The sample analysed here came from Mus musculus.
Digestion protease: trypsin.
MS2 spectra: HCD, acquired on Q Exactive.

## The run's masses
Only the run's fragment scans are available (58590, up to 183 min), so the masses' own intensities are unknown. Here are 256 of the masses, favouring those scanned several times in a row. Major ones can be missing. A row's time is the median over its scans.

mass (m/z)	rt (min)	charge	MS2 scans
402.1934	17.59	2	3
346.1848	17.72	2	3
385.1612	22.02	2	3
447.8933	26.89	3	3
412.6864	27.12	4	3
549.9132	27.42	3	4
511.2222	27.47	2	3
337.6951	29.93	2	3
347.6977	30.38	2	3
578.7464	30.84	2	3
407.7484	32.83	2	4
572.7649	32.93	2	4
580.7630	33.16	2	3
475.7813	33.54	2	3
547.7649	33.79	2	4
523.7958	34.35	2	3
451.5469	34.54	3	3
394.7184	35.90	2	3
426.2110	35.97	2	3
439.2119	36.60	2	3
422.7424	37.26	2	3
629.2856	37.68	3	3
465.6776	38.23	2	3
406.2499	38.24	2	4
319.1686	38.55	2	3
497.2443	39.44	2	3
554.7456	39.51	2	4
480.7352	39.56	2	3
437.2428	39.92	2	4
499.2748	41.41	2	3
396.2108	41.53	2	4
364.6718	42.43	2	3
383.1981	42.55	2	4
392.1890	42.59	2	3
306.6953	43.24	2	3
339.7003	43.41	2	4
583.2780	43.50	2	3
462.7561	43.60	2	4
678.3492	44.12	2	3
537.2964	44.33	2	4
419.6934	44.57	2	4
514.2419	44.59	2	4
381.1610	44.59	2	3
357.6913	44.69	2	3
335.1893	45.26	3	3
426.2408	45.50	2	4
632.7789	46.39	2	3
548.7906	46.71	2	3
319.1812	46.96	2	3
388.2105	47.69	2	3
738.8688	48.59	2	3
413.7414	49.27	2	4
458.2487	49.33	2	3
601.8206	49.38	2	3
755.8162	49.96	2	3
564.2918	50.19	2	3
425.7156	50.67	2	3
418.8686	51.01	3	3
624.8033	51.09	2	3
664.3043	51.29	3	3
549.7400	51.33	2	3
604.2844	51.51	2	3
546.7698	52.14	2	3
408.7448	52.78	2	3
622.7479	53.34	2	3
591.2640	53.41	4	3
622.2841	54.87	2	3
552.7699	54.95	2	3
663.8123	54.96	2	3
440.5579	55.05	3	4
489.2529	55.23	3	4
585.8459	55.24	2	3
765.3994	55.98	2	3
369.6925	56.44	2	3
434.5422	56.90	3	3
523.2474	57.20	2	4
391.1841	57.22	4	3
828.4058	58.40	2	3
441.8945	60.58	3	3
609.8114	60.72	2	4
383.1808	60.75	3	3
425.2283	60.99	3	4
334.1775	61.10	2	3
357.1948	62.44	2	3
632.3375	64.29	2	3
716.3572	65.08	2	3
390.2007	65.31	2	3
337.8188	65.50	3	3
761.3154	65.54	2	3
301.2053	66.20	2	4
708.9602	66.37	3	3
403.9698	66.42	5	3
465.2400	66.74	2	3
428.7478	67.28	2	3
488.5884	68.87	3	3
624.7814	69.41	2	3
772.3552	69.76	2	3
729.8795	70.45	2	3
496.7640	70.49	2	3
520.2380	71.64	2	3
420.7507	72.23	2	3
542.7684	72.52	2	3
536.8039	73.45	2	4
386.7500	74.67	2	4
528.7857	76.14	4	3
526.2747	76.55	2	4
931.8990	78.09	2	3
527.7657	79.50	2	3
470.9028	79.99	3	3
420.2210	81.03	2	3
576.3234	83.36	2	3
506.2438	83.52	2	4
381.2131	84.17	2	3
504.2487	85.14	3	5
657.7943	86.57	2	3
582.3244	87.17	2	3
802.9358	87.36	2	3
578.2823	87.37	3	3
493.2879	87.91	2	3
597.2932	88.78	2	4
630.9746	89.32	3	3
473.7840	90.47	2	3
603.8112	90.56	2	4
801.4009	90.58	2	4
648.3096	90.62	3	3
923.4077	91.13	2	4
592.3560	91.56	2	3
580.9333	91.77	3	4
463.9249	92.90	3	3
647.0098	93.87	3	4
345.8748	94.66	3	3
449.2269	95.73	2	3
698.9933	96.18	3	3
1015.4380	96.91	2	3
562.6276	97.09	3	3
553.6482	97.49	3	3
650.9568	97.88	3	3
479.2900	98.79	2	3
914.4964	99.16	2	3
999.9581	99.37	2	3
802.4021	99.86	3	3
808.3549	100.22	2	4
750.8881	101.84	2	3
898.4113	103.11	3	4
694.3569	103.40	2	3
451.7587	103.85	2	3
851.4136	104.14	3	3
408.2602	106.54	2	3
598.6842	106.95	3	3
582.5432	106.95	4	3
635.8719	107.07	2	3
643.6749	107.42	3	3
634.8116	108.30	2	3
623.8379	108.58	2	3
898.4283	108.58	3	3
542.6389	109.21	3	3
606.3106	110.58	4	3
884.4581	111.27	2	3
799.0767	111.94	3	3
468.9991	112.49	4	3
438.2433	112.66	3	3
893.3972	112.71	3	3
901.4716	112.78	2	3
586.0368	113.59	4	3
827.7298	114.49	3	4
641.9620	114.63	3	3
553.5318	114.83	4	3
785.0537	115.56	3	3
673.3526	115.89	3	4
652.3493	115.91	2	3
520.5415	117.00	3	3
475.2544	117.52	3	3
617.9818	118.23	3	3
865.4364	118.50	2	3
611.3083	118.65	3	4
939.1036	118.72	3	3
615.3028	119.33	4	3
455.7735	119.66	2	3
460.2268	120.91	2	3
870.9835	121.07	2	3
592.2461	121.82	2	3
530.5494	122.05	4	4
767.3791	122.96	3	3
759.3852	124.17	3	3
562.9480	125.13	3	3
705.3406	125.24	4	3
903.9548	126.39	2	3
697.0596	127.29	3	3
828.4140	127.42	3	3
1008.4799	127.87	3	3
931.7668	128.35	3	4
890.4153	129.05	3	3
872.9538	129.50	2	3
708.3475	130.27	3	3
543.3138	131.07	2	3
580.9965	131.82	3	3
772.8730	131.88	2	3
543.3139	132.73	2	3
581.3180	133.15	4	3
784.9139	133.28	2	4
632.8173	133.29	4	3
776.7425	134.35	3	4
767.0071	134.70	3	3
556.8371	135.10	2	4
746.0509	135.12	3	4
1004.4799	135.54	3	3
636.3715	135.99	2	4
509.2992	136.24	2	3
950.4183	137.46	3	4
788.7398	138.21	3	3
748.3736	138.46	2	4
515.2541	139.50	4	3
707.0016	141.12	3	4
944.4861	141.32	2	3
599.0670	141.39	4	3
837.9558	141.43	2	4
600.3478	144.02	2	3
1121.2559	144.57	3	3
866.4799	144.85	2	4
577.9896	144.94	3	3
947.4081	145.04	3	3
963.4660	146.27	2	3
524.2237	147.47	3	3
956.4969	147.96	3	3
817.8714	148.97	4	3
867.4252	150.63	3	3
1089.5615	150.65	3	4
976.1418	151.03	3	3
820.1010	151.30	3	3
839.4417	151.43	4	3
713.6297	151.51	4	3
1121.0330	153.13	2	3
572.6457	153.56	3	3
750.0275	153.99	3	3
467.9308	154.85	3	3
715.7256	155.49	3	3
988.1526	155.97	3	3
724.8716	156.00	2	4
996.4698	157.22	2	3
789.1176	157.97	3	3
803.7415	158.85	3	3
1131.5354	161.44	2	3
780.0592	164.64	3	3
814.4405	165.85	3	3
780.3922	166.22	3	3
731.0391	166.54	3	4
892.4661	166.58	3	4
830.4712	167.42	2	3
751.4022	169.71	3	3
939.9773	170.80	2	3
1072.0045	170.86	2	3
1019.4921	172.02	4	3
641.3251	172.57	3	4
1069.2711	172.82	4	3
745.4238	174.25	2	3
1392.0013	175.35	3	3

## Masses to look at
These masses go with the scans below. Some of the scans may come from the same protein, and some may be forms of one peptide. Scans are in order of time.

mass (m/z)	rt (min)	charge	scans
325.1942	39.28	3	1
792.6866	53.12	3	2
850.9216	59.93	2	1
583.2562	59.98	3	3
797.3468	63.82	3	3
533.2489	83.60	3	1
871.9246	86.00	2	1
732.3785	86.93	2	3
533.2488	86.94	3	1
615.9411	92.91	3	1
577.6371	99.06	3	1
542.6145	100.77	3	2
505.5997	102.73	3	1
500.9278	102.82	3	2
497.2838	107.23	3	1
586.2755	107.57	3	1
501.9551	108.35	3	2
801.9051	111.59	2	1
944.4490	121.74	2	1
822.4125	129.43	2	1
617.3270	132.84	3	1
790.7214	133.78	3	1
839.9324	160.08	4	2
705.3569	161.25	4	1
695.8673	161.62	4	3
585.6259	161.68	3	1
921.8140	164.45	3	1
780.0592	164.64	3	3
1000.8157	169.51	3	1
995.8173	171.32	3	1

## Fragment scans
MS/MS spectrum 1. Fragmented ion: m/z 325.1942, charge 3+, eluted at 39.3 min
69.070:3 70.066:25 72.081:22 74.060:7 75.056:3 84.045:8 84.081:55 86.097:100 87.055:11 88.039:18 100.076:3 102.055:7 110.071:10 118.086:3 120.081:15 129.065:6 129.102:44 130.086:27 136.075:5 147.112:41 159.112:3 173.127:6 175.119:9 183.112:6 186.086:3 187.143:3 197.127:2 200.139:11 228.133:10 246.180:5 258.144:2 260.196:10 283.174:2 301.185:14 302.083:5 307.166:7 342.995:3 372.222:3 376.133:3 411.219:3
Ions assigned:
147.112  y(1) +K
74.060  y(1)^2
260.196  y(2) +I
187.143  y(3)^2 +L
200.139  b(2) +KA
301.185  b(3) +T
372.222  b(4) +A
129.102  y(1)-18
130.086  y(1)-17
183.112  b(2)-17
283.174  b(3)-18
228.133  internal NL
84.081  Imm-K-17
86.097  Imm-L/I
87.055  Imm-N
88.039  Imm-D
Interpretation: KATADNLIK - 0.99

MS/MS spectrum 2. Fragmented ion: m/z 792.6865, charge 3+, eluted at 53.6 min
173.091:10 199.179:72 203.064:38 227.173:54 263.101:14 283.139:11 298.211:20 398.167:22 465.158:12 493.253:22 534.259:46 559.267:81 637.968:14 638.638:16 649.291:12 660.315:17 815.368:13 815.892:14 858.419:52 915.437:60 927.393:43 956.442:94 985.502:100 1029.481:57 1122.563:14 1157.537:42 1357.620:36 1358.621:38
Ions assigned:
534.259  y(5)
649.291  y(6) +D
985.502  y(9) +PPK(+14.02)
493.253  y(9)^2
1122.563  y(10) +H
815.368  y(14)^2
956.442  y(17)^2 +PGQ
203.064  b(2) +SD
465.158  b(4) +FD
283.139  internal PGQ
398.167  internal DPGQ
Interpretation: SDFDPGQDTYQHPPK(+14.02)DSSGQR - 0.35 or another sequence or form - 0.65

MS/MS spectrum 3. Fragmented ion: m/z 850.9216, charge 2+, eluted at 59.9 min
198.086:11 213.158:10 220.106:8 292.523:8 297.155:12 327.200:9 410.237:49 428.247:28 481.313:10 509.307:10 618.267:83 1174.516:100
Ions assigned:
618.267  y(6)
1174.516  y(12)
213.158  b(2) +LV
327.200  b(3) +N
428.247  b(4) +T
410.237  b(4)-18
509.307  b(5)-18
Interpretation: LVNTVPSATAEPGDSDK - 0.90

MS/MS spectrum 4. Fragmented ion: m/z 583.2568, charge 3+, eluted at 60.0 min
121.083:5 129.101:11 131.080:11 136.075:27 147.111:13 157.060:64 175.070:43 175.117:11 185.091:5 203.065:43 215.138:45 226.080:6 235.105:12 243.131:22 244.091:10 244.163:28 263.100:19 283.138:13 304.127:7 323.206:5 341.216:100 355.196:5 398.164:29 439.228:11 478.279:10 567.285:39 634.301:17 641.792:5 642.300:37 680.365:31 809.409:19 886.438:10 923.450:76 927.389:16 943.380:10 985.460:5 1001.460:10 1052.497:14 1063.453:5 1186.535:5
Ions assigned:
147.111  y(1) +K
244.163  y(2) +P
341.216  y(3) +P
886.438  y(7)
1001.460  y(8) +D
1186.535  y(10) +GQ
642.300  y(11)^2 +P
203.065  b(2) +SD
129.101  y(1)-18
323.206  y(3)-18
175.070  a(2)
283.138  internal PGQ
398.164  internal DPGQ
136.075  Imm-Y
Interpretation: SDFDPGQDTYQH(+15.99)PPK - 0.30 or SDFDP(+15.99)GQDTYQHPPK - 0.30 or another sequence or form - 0.40
Positional isomers that this scan does not fully resolve.

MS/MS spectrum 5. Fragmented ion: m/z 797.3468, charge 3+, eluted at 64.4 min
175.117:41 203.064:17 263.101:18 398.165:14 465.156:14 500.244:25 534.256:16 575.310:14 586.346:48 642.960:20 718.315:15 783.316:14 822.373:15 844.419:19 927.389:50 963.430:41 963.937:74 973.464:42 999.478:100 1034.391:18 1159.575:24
Ions assigned:
175.117  y(1) +R
534.256  y(5)
999.478  y(9)
500.244  y(9)^2
822.373  y(14)^2
963.430  y(17)^2 +PGQ
203.064  b(2) +SD
465.156  b(4) +FD
263.101  internal DF
398.165  internal DPGQ
963.937  y(17)^2+i
Interpretation: SDFDPGQDTYQHPPK(+27.99)DSSGQR - 0.35 or another sequence or form - 0.65

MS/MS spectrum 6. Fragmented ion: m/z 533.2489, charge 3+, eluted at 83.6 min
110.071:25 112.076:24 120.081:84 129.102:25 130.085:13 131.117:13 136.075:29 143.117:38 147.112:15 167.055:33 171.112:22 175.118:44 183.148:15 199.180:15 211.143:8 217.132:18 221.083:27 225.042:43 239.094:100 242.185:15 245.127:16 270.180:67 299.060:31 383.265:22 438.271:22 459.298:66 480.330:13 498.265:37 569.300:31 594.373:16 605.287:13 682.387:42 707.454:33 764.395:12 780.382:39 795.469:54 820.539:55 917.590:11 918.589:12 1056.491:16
Ions assigned:
175.118  y(1) +R
780.382  y(6)
1056.491  y(8) +FE
171.112  b(2) +VA
143.117  a(2)
110.071  Imm-H
120.081  Imm-F
136.075  Imm-Y
Interpretation: VAM(+15.99)SHFEP(+15.99)SEYIR - 0.30 or VAMSH(+15.99)FEP(+15.99)SEYIR - 0.05 or another sequence or form - 0.65
Positional isomers that this scan does not fully resolve.

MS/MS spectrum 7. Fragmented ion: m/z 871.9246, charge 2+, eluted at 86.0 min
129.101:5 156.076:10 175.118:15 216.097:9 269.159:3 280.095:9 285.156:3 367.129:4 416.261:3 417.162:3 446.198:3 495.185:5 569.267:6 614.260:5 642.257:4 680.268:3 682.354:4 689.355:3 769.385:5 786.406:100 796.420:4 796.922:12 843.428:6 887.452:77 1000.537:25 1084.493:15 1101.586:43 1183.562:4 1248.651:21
Ions assigned:
175.118  y(1) +R
416.261  y(3) +QI
689.355  y(6) +GSE
786.406  y(7) +P
887.452  y(8) +T
1000.537  y(9) +I
1101.586  y(10) +T
1248.651  y(11) +F
796.420  y(14)^2 +KSQ
280.095  b(2) +C(+47.98)K
367.129  b(3) +S
495.185  b(4) +Q
642.257  b(5) +F
769.385  y(7)-17
614.260  a(5)
216.097  internal SQ
Interpretation: C(+47.98)KSQFTITPGSEQIR - 0.85 or another sequence or form - 0.15

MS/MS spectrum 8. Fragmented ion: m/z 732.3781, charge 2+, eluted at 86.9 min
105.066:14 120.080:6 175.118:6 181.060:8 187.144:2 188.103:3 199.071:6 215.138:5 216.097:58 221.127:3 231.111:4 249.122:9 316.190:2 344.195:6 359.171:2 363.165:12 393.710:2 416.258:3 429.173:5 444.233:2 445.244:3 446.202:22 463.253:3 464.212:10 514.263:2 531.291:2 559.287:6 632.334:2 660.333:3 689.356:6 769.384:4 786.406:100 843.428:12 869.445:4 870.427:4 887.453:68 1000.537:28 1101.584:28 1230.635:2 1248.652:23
Relative to scan 7, the neutral mass is about 279.09 Da lighter. Shared peaks include that scan's y(1), y(3), y(6), y(7), y(8), y(9), y(10) and y(11). Shifted by that mass: scan 7's b(4) to 216.097 (b(2) here), b(5) to 363.165 (b(3) here).
Ions assigned:
175.118  y(1) +R
416.258  y(3) +QI
632.334  y(5) +SE
689.356  y(6) +G
786.406  y(7) +P
393.710  y(7)^2
887.453  y(8) +T
444.233  y(8)^2
1000.537  y(9) +I
1101.584  y(10) +T
1248.652  y(11) +F
216.097  b(2) +SQ
363.165  b(3) +F
464.212  b(4) +T
769.384  y(7)-17
869.445  y(8)-18
870.427  y(8)-17
1230.635  y(11)-18
199.071  b(2)-17
446.202  b(4)-18
559.287  b(5)-18
660.333  b(6)-18
188.103  a(2)
187.144  internal TI-28
215.138  internal TI
221.127  internal FT-28
231.111  internal FT-18
249.122  internal FT
463.253  internal FTIT
120.080  Imm-F
Interpretation: SQFTITPGSEQIR - 0.99

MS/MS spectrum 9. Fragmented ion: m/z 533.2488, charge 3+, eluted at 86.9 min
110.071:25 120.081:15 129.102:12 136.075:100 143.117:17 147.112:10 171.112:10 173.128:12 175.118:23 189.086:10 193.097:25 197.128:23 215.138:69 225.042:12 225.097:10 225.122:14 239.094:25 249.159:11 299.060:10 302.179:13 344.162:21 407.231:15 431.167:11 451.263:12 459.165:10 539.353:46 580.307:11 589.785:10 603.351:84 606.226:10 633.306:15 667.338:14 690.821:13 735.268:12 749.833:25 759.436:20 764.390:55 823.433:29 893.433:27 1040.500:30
Ions assigned:
175.118  y(1) +R
451.263  y(3) +YI
580.307  y(4) +E
667.338  y(5) +S
764.390  y(6) +P
893.433  y(7) +E
1040.500  y(8) +F
749.833  y(12)^2
171.112  b(2) +VA
143.117  a(2)
459.165  internal AM(+31.99)SH
110.071  Imm-H
120.081  Imm-F
136.075  Imm-Y
Interpretation: VAM(+31.99)SHFEPSEYIR - 0.85 or another sequence or form - 0.15

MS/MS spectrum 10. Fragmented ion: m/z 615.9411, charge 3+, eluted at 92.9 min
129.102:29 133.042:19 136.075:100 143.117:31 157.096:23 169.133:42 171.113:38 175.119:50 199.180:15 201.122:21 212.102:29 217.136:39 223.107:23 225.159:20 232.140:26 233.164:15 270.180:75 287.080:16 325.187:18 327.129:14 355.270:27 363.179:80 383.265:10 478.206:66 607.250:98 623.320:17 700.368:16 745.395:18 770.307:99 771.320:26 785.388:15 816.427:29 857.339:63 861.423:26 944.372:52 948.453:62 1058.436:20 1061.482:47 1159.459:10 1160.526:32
Ions assigned:
175.119  y(1) +R
232.140  y(2) +G
363.179  y(3) +M
478.206  y(4) +D
607.250  y(5) +E
770.307  y(6) +Y
857.339  y(7) +S
944.372  y(8) +S
1159.459  y(10) +TN
157.096  b(2) +VG
270.180  b(3) +L
383.265  b(4) +I
129.102  a(2)
355.270  a(4)
143.117  internal GL-28
171.113  internal GL
133.042  Imm-C(cam)
136.075  Imm-Y
Interpretation: VGLIGSC(+57.02)TNSSYEDMGR - 0.99

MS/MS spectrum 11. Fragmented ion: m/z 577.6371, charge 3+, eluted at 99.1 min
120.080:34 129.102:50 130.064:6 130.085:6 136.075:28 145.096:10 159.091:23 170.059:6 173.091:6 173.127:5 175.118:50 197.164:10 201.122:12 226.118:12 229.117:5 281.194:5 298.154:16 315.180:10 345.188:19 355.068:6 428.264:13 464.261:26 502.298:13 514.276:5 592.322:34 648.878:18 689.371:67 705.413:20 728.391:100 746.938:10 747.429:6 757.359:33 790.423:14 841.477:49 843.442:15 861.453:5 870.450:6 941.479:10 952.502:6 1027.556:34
Ions assigned:
175.118  y(1) +R
464.261  y(4) +AFA
592.322  y(5) +Q
689.371  y(6) +P
345.188  y(6)^2
790.423  y(7) +T
861.453  y(8) +A
315.180  b(2) +KW
514.276  b(4) +QA
757.359  b(6) +QD
870.450  b(7) +L
941.479  b(8) +A
843.442  y(8)-18
298.154  b(2)-17
145.096  internal AT-28
173.091  internal AT
201.122  internal DL-28
226.118  internal PQ
229.117  internal DL
120.080  Imm-F
159.091  Imm-W
Interpretation: KWQAQDLATPQAFAR - 0.99
Further peaks fit a co-eluting peptide: KWLPELVDR [z=2] - b(3) 428.264, y(4) 502.298, y(6) 728.391, y(7) 841.477, y(8) 1027.556

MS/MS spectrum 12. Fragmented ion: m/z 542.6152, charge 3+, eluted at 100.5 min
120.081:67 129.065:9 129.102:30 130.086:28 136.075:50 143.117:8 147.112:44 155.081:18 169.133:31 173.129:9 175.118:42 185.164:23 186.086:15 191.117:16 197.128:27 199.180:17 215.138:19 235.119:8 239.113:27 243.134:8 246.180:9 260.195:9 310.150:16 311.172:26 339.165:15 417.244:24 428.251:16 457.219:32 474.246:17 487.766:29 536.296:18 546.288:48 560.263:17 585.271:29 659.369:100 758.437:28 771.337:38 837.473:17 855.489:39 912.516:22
Ions assigned:
175.118  y(1) +R
417.244  y(3) +LE
546.288  y(4) +E
659.369  y(5) +L
758.437  y(6) +V
855.489  y(7) +P
428.251  y(7)^2
912.516  y(8) +G
239.113  b(2) +HT
310.150  b(3) +A
457.219  b(4) +F
585.271  b(5) +Q
771.337  b(7) +EG
837.473  y(7)-18
155.081  internal GP
169.133  internal PV-28
197.128  internal PV
215.138  internal LE-28
243.134  internal LE
120.081  Imm-F
Interpretation: HTAFQEGPVLELER - 0.99

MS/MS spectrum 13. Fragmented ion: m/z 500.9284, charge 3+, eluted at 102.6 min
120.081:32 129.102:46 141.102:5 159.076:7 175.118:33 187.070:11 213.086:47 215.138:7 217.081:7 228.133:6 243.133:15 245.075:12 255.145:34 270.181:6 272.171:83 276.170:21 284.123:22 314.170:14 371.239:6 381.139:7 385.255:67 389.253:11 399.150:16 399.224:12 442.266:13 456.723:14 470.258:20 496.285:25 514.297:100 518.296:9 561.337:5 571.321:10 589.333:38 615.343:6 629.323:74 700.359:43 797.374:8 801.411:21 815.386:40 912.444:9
Ions assigned:
175.118  y(1) +R
272.171  y(2) +P
385.255  y(3) +L
514.297  y(4) +E
629.323  y(5) +D
700.359  y(6) +A
815.386  y(7) +D
912.444  y(8) +P
456.723  y(8)^2
276.170  b(2) +FK
389.253  b(3) +L
518.296  b(4) +E
589.333  b(5) +A
801.411  b(7) +PD
255.145  y(2)-17
496.285  y(4)-18
797.374  y(7)-18
371.239  b(3)-18
571.321  b(5)-18
561.337  a(5)
159.076  internal DA-28
187.070  internal DA
213.086  internal PD
215.138  internal LE-28
217.081  internal DE-28
243.133  internal LE
245.075  internal DE
284.123  internal APD
314.170  internal LEA
399.150  internal PDAD
442.266  internal KLEA
120.081  Imm-F
Interpretation: FKLEAPDADELPR - 0.99

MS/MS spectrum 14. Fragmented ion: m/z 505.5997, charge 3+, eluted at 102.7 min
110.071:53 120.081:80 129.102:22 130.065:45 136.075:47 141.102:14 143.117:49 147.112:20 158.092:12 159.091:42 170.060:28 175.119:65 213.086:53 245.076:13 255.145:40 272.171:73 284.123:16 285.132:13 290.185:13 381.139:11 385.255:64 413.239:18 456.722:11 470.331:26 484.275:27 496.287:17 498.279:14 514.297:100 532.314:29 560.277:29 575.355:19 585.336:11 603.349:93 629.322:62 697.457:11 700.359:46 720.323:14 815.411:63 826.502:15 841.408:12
Against scan 13, this peptide measures about 14.01 Da heavier. Shared peaks include scan 13's y(1), y(2), y(3), y(4), y(5), y(6) and y(8)^2. Moved by the same mass: that scan's b(2) to 290.185, b(4) to 532.314, b(5) to 603.349.
Ions assigned:
175.119  y(1) +R
272.171  y(2) +P
385.255  y(3) +L
514.297  y(4) +E
629.322  y(5) +D
700.359  y(6) +A
456.722  y(8)^2 +PD
290.185  b(2) +FK(+14.02)
532.314  b(4) +LE
603.349  b(5) +A
158.092  y(1)-17
255.145  y(2)-17
496.287  y(4)-18
585.336  b(5)-18
575.355  a(5)
213.086  internal PD
245.076  internal DE
284.123  internal APD
120.081  Imm-F
Interpretation: FK(+14.02)LEAPDADELPR - 0.85 or another sequence or form - 0.15

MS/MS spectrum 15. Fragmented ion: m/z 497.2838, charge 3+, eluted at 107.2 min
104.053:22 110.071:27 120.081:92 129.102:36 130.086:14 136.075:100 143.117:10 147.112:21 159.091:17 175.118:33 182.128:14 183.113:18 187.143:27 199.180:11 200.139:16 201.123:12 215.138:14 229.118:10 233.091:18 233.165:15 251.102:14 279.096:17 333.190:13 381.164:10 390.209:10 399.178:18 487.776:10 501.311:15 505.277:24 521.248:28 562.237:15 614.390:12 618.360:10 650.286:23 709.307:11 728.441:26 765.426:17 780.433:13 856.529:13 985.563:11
Ions assigned:
175.118  y(1) +R
501.311  y(4) +NIV
614.390  y(5) +I
728.441  y(6) +N
856.529  y(7) +K
985.563  y(8) +E
279.096  b(2) +YD
251.102  a(2)
136.075  Imm-Y
Interpretation: YDLLEKNINIVR - 0.99
Further peaks fit a co-eluting peptide: HNFYFMEMNTR [z=3] - y(3) 390.209, b(3) 399.178, y(4) 521.248, b(4) 562.237, y(5) 650.286, b(5) 709.307

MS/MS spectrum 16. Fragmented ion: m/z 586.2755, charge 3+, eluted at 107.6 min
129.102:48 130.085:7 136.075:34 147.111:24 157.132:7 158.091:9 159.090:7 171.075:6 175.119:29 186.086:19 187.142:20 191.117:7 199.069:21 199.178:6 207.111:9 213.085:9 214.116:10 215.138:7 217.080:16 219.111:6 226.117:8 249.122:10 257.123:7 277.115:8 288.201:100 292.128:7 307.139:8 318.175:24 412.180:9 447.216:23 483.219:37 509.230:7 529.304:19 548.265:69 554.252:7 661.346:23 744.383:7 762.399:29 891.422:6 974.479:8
Ions assigned:
147.111  y(1) +K
318.175  y(3) +GN
447.216  y(4) +E
548.265  y(5) +T
661.346  y(6) +L
762.399  y(7) +T
217.080  b(2) +ES
129.102  y(1)-18
130.085  y(1)-17
744.383  y(7)-18
891.422  y(8)-18
199.069  b(2)-18
412.180  b(4)-18
483.219  b(5)-18
554.252  b(6)-18
158.091  internal NA-28
186.086  internal NA
187.142  internal TL-28
191.117  internal AF-28
214.116  internal VN
215.138  internal TL
219.111  internal AF
249.122  internal FE-28
257.123  internal NAA
277.115  internal FE
Interpretation: ESVNAAFEM(+15.99)TLTEGNK - 0.90

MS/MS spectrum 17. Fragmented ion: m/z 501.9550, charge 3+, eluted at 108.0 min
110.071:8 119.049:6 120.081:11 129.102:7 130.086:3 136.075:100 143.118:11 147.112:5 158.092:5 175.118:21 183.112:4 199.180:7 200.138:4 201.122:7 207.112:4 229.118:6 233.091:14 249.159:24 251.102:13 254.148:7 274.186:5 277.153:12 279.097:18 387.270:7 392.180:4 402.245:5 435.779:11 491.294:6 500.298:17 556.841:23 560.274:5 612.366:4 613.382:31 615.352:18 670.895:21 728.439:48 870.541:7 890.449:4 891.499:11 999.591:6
Relative to scan 15, this peptide measures about 14.01 Da heavier. Recurring here: that scan's b(2), y(1) and y(6). Shifted by that mass: that scan's y(7) to 870.541, y(8) to 999.591.
Ions assigned:
175.118  y(1) +R
274.186  y(2) +V
387.270  y(3) +I
728.439  y(6) +NIN
870.541  y(7) +K(+14.02)
435.779  y(7)^2
999.591  y(8) +E
500.298  y(8)^2
556.841  y(9)^2 +L
613.382  y(10)^2 +L
670.895  y(11)^2 +D
279.097  b(2) +YD
392.180  b(3) +L
158.092  y(1)-17
491.294  y(8)-18^2
251.102  a(2)
201.122  internal DL-28
229.118  internal DL
136.075  Imm-Y
Interpretation: YDLLEK(+14.02)NINIVR - 0.90

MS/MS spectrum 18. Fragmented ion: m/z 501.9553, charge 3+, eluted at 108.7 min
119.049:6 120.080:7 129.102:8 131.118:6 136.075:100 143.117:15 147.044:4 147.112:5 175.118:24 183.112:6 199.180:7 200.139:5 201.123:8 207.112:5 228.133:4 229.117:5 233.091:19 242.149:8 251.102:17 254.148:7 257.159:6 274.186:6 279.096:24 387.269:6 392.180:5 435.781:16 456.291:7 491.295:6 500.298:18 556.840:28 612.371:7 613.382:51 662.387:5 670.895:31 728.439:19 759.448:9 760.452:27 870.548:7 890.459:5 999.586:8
The same precursor as scan 17. Recurring here: scan 17's y(6), y(7), y(7)^2, y(8), y(8)^2, y(9)^2, y(10)^2 and y(11)^2.
Ions assigned:
175.118  y(1) +R
274.186  y(2) +V
387.269  y(3) +I
728.439  y(6) +NIN
870.548  y(7) +K(+14.02)
435.781  y(7)^2
999.586  y(8) +E
500.298  y(8)^2
556.840  y(9)^2 +L
613.382  y(10)^2 +L
670.895  y(11)^2 +D
279.096  b(2) +YD
392.180  b(3) +L
890.459  b(7)
257.159  y(2)-17
491.295  y(8)-18^2
662.387  y(11)-17^2
251.102  a(2)
200.139  internal NI-28
201.123  internal DL-28
228.133  internal NI
229.117  internal DL
136.075  Imm-Y
Interpretation: YDLLEK(+14.02)NINIVR - 0.90

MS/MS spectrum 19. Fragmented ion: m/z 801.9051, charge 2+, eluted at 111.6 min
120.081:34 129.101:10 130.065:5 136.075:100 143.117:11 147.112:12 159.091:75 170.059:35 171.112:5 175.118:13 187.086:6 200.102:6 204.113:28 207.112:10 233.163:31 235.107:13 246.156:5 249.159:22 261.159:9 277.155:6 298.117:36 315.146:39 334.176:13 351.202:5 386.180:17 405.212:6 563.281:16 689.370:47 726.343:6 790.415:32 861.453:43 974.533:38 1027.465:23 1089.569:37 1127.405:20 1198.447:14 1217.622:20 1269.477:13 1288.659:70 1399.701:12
Compared with scan 11, this peptide measures about 128.09 Da lighter. Recurring here: scan 11's y(1), y(6), y(7) and y(8). Shifted by that mass: scan 11's b(4) to 386.180 (b(3) here).
Ions assigned:
175.118  y(1) +R
246.156  y(2) +A
689.370  y(6)
790.415  y(7) +T
861.453  y(8) +A
974.533  y(9) +L
1089.569  y(10) +D
1217.622  y(11) +Q
1288.659  y(12) +A
315.146  b(2) +WQ
386.180  b(3) +A
1399.701  y(13)-17
298.117  b(2)-17
200.102  internal QA
120.081  Imm-F
159.091  Imm-W
Interpretation: WQAQDLATPQAFAR - 0.99

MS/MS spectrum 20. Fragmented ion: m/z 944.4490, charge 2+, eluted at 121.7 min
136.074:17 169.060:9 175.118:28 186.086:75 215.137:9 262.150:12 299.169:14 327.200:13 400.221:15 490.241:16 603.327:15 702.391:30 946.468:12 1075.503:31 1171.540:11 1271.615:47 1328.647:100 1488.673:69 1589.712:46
Ions assigned:
175.118  y(1) +R
490.241  y(3) +WE
603.327  y(4) +L
702.391  y(5) +V
946.468  y(7) +ED
1075.503  y(8) +E
1271.615  y(10) +PV
1328.647  y(11) +G
1488.673  y(12) +C(+57.02)
1589.712  y(13) +T
186.086  b(2) +GQ
299.169  b(3) +L
400.221  b(4) +T
169.060  b(2)-17
215.137  internal LT
Interpretation: GQLTC(+57.02)GPVEEDVLWER - 0.99

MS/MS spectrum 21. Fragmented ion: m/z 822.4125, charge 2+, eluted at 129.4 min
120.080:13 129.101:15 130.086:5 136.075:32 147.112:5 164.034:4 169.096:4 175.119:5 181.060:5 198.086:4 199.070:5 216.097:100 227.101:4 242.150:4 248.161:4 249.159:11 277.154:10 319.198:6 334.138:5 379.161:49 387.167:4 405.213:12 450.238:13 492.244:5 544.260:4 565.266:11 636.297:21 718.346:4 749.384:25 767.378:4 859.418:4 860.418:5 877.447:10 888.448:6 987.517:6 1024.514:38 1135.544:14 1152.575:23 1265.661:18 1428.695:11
Ions assigned:
147.112  y(1) +K
248.161  y(2) +T
319.198  y(3) +A
450.238  y(4) +M
565.266  y(5) +D
636.297  y(6) +A
749.384  y(7) +L
877.447  y(8) +Q
1024.514  y(9) +F
1152.575  y(10) +Q
1265.661  y(11) +L
216.097  b(2) +SQ
379.161  b(3) +Y
492.244  b(4) +L
767.378  b(6) +QF
129.101  y(1)-18
130.086  y(1)-17
860.418  y(8)-17
1135.544  y(10)-17
198.086  b(2)-18
199.070  b(2)-17
242.150  internal LQ
249.159  internal YL-28
277.154  internal YL
405.213  internal QYL
120.080  Imm-F
136.075  Imm-Y
Interpretation: SQYLQFQLADMATK - 0.99

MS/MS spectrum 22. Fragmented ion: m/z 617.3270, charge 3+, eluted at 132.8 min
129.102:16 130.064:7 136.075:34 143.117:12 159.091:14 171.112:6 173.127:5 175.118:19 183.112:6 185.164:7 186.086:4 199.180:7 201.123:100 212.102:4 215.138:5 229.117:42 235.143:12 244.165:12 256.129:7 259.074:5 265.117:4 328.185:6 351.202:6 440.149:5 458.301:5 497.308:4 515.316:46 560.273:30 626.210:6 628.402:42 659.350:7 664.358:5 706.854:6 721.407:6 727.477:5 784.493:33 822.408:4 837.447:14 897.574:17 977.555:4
Ions assigned:
458.301  y(4)
515.316  y(5) +G
628.402  y(6) +L
727.477  y(7) +V
784.493  y(8) +G
897.574  y(9) +L
229.117  b(2) +DI
328.185  b(3) +V
129.102  y(1)-18
497.308  y(5)-18
201.123  a(2)
143.117  internal LG-28
171.112  internal LG
215.138  internal TI
256.129  internal GPT
440.149  internal YEM(+15.99)
136.075  Imm-Y
Interpretation: DIVYEM(+15.99)GELGVLGPTIK - 0.99

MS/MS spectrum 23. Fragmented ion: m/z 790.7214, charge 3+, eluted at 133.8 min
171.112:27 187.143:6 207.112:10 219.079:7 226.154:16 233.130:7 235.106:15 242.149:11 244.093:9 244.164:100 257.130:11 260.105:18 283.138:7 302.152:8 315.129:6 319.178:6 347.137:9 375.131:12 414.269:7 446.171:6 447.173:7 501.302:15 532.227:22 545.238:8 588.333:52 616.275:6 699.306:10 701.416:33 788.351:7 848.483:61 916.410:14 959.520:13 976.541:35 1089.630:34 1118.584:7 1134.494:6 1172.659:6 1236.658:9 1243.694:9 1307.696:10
Ions assigned:
244.164  y(2) +PK
414.269  y(4) +GL
501.302  y(5) +S
588.333  y(6) +S
701.416  y(7) +I
848.483  y(8) +F
976.541  y(9) +Q
1089.630  y(10) +L
1236.658  y(11) +M(+15.99)
1307.696  y(12) +A
171.112  b(2) +VA
302.152  b(3) +M
545.238  b(5) +QD
616.275  b(6) +A
788.351  b(8) +TA
916.410  b(9) +Q
1134.494  b(11) +M(+15.99)A
226.154  y(2)-18
242.149  y(5)-18^2
959.520  y(9)-17
1172.659  y(11)-64
1243.694  y(12)-64
699.306  b(7)-18
219.079  internal M(+15.99)A
244.093  internal QD
260.105  internal MQ
315.129  internal QDA
347.137  internal AQM(+15.99)
375.131  internal MQD
446.171  internal AMQD
Interpretation: VAMQDATAQM(+15.99)AM(+15.99)LQFISSGLPK - 0.99

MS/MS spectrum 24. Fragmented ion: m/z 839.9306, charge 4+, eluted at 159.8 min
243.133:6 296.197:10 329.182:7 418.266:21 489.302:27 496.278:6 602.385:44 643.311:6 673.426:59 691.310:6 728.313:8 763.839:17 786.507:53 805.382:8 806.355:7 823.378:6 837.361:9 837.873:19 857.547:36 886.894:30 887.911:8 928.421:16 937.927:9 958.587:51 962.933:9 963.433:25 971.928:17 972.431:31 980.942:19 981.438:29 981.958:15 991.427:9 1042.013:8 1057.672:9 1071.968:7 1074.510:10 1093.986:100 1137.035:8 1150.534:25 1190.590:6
Ions assigned:
418.266  y(4)
489.302  y(5) +A
602.385  y(6) +I
673.426  y(7) +A
786.507  y(8) +L
857.547  y(9) +A
958.587  y(10) +T
1057.672  y(11) +V
691.310  b(6)
806.355  b(7) +D
991.427  b(9) +AN
728.313  b(13)^2
763.839  b(14)^2 +A
837.361  b(15)^2 +F
886.894  b(16)^2 +V
980.942  b(18)^2 +TS
1093.986  b(20)^2 +PE
1150.534  b(21)^2 +I
928.421  b(17)-18^2
971.928  b(18)-18^2
972.431  b(18)-17^2
963.433  a(9)
243.133  internal EI
981.438  b(18)^2+i
Interpretation: NFTGRN(+0.98)DANPETHAFVTSPEIVTALAIAGTLK - 0.45 or N(+0.98)FTGRNDANPETHAFVTSPEIVTALAIAGTLK - 0.45 or NFTGRNDAN(+0.98)PETHAFVTSPEIVTALAIAGTLK - 0.05
Positional isomers that this scan does not fully resolve.

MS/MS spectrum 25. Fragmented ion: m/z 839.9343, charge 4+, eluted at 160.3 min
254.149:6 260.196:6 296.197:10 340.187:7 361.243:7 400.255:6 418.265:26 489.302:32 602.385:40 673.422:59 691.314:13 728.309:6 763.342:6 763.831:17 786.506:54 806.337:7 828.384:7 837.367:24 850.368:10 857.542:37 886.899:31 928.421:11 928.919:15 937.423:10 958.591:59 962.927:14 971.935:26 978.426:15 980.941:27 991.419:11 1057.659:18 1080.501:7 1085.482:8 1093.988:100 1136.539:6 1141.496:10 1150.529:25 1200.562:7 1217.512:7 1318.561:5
Ions assigned:
260.196  y(2) +LK
361.243  y(3) +T
418.265  y(4) +G
489.302  y(5) +A
602.385  y(6) +I
673.422  y(7) +A
786.506  y(8) +L
857.542  y(9) +A
958.591  y(10) +T
1057.659  y(11) +V
691.314  b(6)
806.337  b(7) +D
991.419  b(9) +AN
1217.512  b(11) +PE
1318.561  b(12) +T
728.309  b(13)^2 +H
763.831  b(14)^2 +A
837.367  b(15)^2 +F
886.899  b(16)^2 +V
937.423  b(17)^2 +T
980.941  b(18)^2 +S
1093.988  b(20)^2 +PE
1150.529  b(21)^2 +I
400.255  y(4)-18
928.421  b(17)-18^2
928.919  b(17)-17^2
971.935  b(18)-18^2
1085.482  b(20)-17^2
340.187  internal PEI
Interpretation: NFTGRN(+0.98)DANPETHAFVTSPEIVTALAIAGTLK - 0.50 or N(+0.98)FTGRNDANPETHAFVTSPEIVTALAIAGTLK - 0.45
Positional isomers that this scan does not fully resolve.

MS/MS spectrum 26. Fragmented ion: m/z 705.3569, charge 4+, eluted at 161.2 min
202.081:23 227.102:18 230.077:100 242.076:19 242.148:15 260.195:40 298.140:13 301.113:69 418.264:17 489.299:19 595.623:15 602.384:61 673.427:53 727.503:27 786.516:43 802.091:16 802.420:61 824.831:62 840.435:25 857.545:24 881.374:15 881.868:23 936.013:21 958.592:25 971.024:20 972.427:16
Ions assigned:
260.195  y(2) +LK
418.264  y(4) +GT
489.299  y(5) +A
602.384  y(6) +I
673.427  y(7) +A
786.516  y(8) +L
857.545  y(9) +A
958.592  y(10) +T
802.091  y(23)^3
230.077  b(2) +ND
301.113  b(3) +A
824.831  b(15)^2
881.374  b(16)^2 +I
972.427  b(18)-18^2
202.081  a(2)
227.102  internal PE
242.148  internal IAG
881.868  b(16)^2+i
Interpretation: NDANPETHAFVTSPEIVTALAIAGTLK, carrying a potassium ion in place of a proton (+37.956 Da) at an undetermined site - 0.90

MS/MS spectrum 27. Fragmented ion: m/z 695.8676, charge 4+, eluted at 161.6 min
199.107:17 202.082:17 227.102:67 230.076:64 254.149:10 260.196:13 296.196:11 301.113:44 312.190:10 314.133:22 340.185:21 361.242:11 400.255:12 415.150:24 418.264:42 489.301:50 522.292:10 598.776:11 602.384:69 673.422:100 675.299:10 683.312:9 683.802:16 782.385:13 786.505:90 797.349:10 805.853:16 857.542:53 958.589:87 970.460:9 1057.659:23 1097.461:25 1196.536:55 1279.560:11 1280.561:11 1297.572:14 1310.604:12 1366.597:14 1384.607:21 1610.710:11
Against scan 26, this peptide measures about 37.96 Da lighter. Recurring here: scan 26's y(2), y(4), y(5), y(6), y(7), y(8), y(9) and y(10). Moved by the same mass, divided by the ion's charge: scan 26's b(15)^2 to 805.853.
Ions assigned:
260.196  y(2) +LK
361.242  y(3) +T
418.264  y(4) +G
489.301  y(5) +A
602.384  y(6) +I
673.422  y(7) +A
786.505  y(8) +L
857.542  y(9) +A
958.589  y(10) +T
1057.659  y(11) +V
230.076  b(2) +ND
301.113  b(3) +A
1097.461  b(10)
1196.536  b(11) +V
1297.572  b(12) +T
1384.607  b(13) +S
1610.710  b(15) +PE
805.853  b(15)^2
400.255  y(4)-18
1279.560  b(12)-18
1366.597  b(13)-18
683.802  b(13)-18^2
797.349  b(15)-17^2
202.082  a(2)
199.107  internal PE-28
227.102  internal PE
314.133  internal SPE
340.185  internal PEI
683.312  internal PETHAF
1280.561  b(12)-18+i
Interpretation: NDANPETHAFVTSPEIVTALAIAGTLK - 0.99

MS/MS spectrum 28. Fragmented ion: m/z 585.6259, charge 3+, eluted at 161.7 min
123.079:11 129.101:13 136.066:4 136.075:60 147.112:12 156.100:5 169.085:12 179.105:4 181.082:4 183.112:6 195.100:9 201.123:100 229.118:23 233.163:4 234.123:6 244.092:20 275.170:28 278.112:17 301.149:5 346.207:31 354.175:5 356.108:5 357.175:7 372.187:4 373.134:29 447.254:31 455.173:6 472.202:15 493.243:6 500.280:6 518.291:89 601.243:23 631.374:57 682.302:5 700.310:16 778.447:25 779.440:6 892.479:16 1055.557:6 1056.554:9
Ions assigned:
147.112  y(1) +K
275.170  y(3) +GA
346.207  y(4) +A
447.254  y(5) +T
518.291  y(6) +A
631.374  y(7) +L
778.447  y(8) +F
892.479  y(9) +N
1055.557  y(10) +Y
229.118  b(2) +DI
472.202  b(4) +NQ(+0.98)
601.243  b(5) +E
700.310  b(6) +V
129.101  y(1)-18
500.280  y(6)-18
455.173  b(4)-17
682.302  b(6)-18
201.123  a(2)
244.092  internal NQ(+0.98)
278.112  internal YN
301.149  internal ATAG
357.175  internal INQ(+0.98)
373.134  internal NQ(+0.98)E
136.075  Imm-Y
Interpretation: DINQ(+0.98)EVYNFLATAGAK - 0.50 or DIN(+0.98)QEVYNFLATAGAK - 0.45
Positional isomers that this scan does not fully resolve.

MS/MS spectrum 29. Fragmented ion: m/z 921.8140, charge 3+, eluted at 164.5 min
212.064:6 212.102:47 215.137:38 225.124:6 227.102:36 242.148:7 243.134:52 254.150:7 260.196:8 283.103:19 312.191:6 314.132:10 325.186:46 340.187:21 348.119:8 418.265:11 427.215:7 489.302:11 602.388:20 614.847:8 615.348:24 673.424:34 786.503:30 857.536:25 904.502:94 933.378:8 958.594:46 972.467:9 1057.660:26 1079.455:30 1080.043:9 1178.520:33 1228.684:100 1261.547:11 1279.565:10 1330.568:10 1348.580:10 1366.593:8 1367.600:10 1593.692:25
Ions assigned: -
Interpretation: no peptide assigned

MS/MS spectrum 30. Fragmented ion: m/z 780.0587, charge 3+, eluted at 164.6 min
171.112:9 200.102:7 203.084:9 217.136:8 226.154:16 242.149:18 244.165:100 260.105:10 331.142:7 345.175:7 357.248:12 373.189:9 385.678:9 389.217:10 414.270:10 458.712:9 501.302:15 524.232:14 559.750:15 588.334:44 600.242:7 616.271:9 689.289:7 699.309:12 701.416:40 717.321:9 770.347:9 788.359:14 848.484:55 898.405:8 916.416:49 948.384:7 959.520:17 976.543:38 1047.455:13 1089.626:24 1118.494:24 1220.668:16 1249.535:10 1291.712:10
Relative to scan 23, the neutral mass is about 31.99 Da lighter. Recurring here: that scan's y(2), y(4), y(5), y(6), y(7), y(8), y(9) and y(10).
Ions assigned:
244.165  y(2) +PK
357.248  y(3) +L
414.270  y(4) +G
501.302  y(5) +S
588.334  y(6) +S
701.416  y(7) +I
848.484  y(8) +F
976.543  y(9) +Q
1089.626  y(10) +L
1220.668  y(11) +M
1291.712  y(12) +A
171.112  b(2) +VA
616.271  b(6)
717.321  b(7) +T
788.359  b(8) +A
916.416  b(9) +Q
1047.455  b(10) +M
1118.494  b(11) +A
1249.535  b(12) +M
226.154  y(2)-18
242.149  y(5)-18^2
959.520  y(9)-17
699.309  b(7)-18
770.347  b(8)-18
898.405  b(9)-18
200.102  internal AQ
203.084  internal AM
260.105  internal MQ
331.142  internal AMQ
345.175  internal ISSG
373.189  internal MLQ
389.217  internal LQF
Interpretation: VAMQDATAQMAMLQFISSGLPK - 0.99

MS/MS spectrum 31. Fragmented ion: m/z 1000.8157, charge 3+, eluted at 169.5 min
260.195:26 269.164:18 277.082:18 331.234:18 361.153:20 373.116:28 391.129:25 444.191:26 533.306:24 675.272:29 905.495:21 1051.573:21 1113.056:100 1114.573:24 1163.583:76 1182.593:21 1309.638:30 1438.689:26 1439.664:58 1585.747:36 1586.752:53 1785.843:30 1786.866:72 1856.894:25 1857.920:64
Ions assigned:
260.195  y(2) +LK
331.234  y(3) +A
533.306  y(5) +MA
1051.573  y(9)
1309.638  y(11) +EE
1438.689  y(12) +E
1585.747  y(13) +F
1785.843  y(15) +SL
1856.894  y(16) +A
1113.056  y(20)^2
1163.583  y(21)^2 +T
675.272  b(6)
277.082  internal EM(+15.99)
361.153  internal M(+15.99)NV
373.116  internal NEM(+15.99)-18
391.129  internal NEM(+15.99)
1586.752  y(13)+i
Interpretation: ANEM(+15.99)NVTPASLASLFEEEFKQDMAALK - 0.90

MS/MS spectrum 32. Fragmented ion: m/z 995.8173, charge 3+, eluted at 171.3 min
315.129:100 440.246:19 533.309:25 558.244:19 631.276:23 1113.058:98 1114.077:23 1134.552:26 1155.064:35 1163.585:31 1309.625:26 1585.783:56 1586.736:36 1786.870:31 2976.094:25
Ions assigned:
533.309  y(5)
1309.625  y(11)
1113.058  y(20)^2
1163.585  y(21)^2 +T
315.129  b(3) +ANE
1155.064  y(21)-17^2
440.246  internal PASLA
Interpretation: ANEMNVTPASLASLFEEEFKQDMAALK as its M+1 isotope - 0.55 or another sequence or form - 0.45

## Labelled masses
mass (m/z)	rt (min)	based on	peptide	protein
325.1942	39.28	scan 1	KATADNLIK	Eci1
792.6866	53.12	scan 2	SDFDPGQDTYQHPPK(+14.02)DSSGQR (only a guess)	Aco2, if the peptide is right
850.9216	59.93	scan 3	LVNTVPSATAEPGDSDK	Cars2
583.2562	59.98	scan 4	SDFDPGQDTYQH(+15.99)PPK (only a guess)	Aco2, if the peptide is right
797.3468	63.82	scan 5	SDFDPGQDTYQHPPK(+27.99)DSSGQR (only a guess)	Aco2, if the peptide is right
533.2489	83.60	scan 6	VAM(+15.99)SHFEP(+15.99)SEYIR (only a guess)	Aco2, if the peptide is right
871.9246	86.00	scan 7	C(+47.98)KSQFTITPGSEQIR	Aco2
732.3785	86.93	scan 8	SQFTITPGSEQIR	Aco2
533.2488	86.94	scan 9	VAM(+31.99)SHFEPSEYIR	Aco2
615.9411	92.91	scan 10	VGLIGSC(+57.02)TNSSYEDMGR	Aco2
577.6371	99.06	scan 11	KWQAQDLATPQAFAR	Sirt5
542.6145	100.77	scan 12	HTAFQEGPVLELER	Mmab
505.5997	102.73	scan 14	FK(+14.02)LEAPDADELPR	Aco2
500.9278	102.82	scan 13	FKLEAPDADELPR	Aco2
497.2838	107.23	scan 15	YDLLEKNINIVR	Aco2
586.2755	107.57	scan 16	ESVNAAFEM(+15.99)TLTEGNK	Echs1
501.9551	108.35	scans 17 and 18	YDLLEK(+14.02)NINIVR	Aco2
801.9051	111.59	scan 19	WQAQDLATPQAFAR	Sirt5
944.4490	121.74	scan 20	GQLTC(+57.02)GPVEEDVLWER	Cars2
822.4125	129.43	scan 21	SQYLQFQLADMATK	Acad8
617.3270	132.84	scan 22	DIVYEM(+15.99)GELGVLGPTIK	Gcdh
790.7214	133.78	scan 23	VAMQDATAQM(+15.99)AM(+15.99)LQFISSGLPK	Aco2
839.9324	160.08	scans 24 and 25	NFTGRN(+0.98)DANPETHAFVTSPEIVTALAIAGTLK (site uncertain)	Aco2
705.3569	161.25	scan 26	NDANPETHAFVTSPEIVTALAIAGTLK + a potassium ion in place of a proton (+37.956 Da) (site open)	Aco2
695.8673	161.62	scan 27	NDANPETHAFVTSPEIVTALAIAGTLK	Aco2
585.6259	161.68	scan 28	DINQ(+0.98)EVYNFLATAGAK (site uncertain)	Aco2
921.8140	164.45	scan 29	unassigned	-
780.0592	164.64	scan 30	VAMQDATAQMAMLQFISSGLPK	Aco2
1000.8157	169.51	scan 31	ANEM(+15.99)NVTPASLASLFEEEFKQDMAALK	Cars2
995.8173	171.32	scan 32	ANEMNVTPASLASLFEEEFKQDMAALK as its M+1 isotope (uncertain)	Cars2, if the peptide is right

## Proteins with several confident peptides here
- Scans 3, 20 and 31: 3 peptides of Probable cysteine--tRNA ligase, mitochondrial (Cars2, Q8BYM8). These scans cover residues 114-140, 192-208 and 368-383 of its 551 residues. Scan 32 may belong here too.
- Scans 7, 8, 9, 10, 13, 14, 15, 17, 18, 23, 24, 25, 26, 27, 28 and 30: 10 peptides of Aconitate hydratase, mitochondrial (Aco2, Q99KI0). These scans cover residues 32-56, 96-117, 145-160, 379-395, 410-424, 475-506 and 522-534 of its 780 residues. Scans 2, 4, 5 and 6 may belong here too.
- Scans 11 and 19: 2 peptides of NAD-dependent protein deacylase sirtuin-5, mitochondrial (Sirt5, Q8K2C6). These scans cover residues 79-93 of its 310 residues.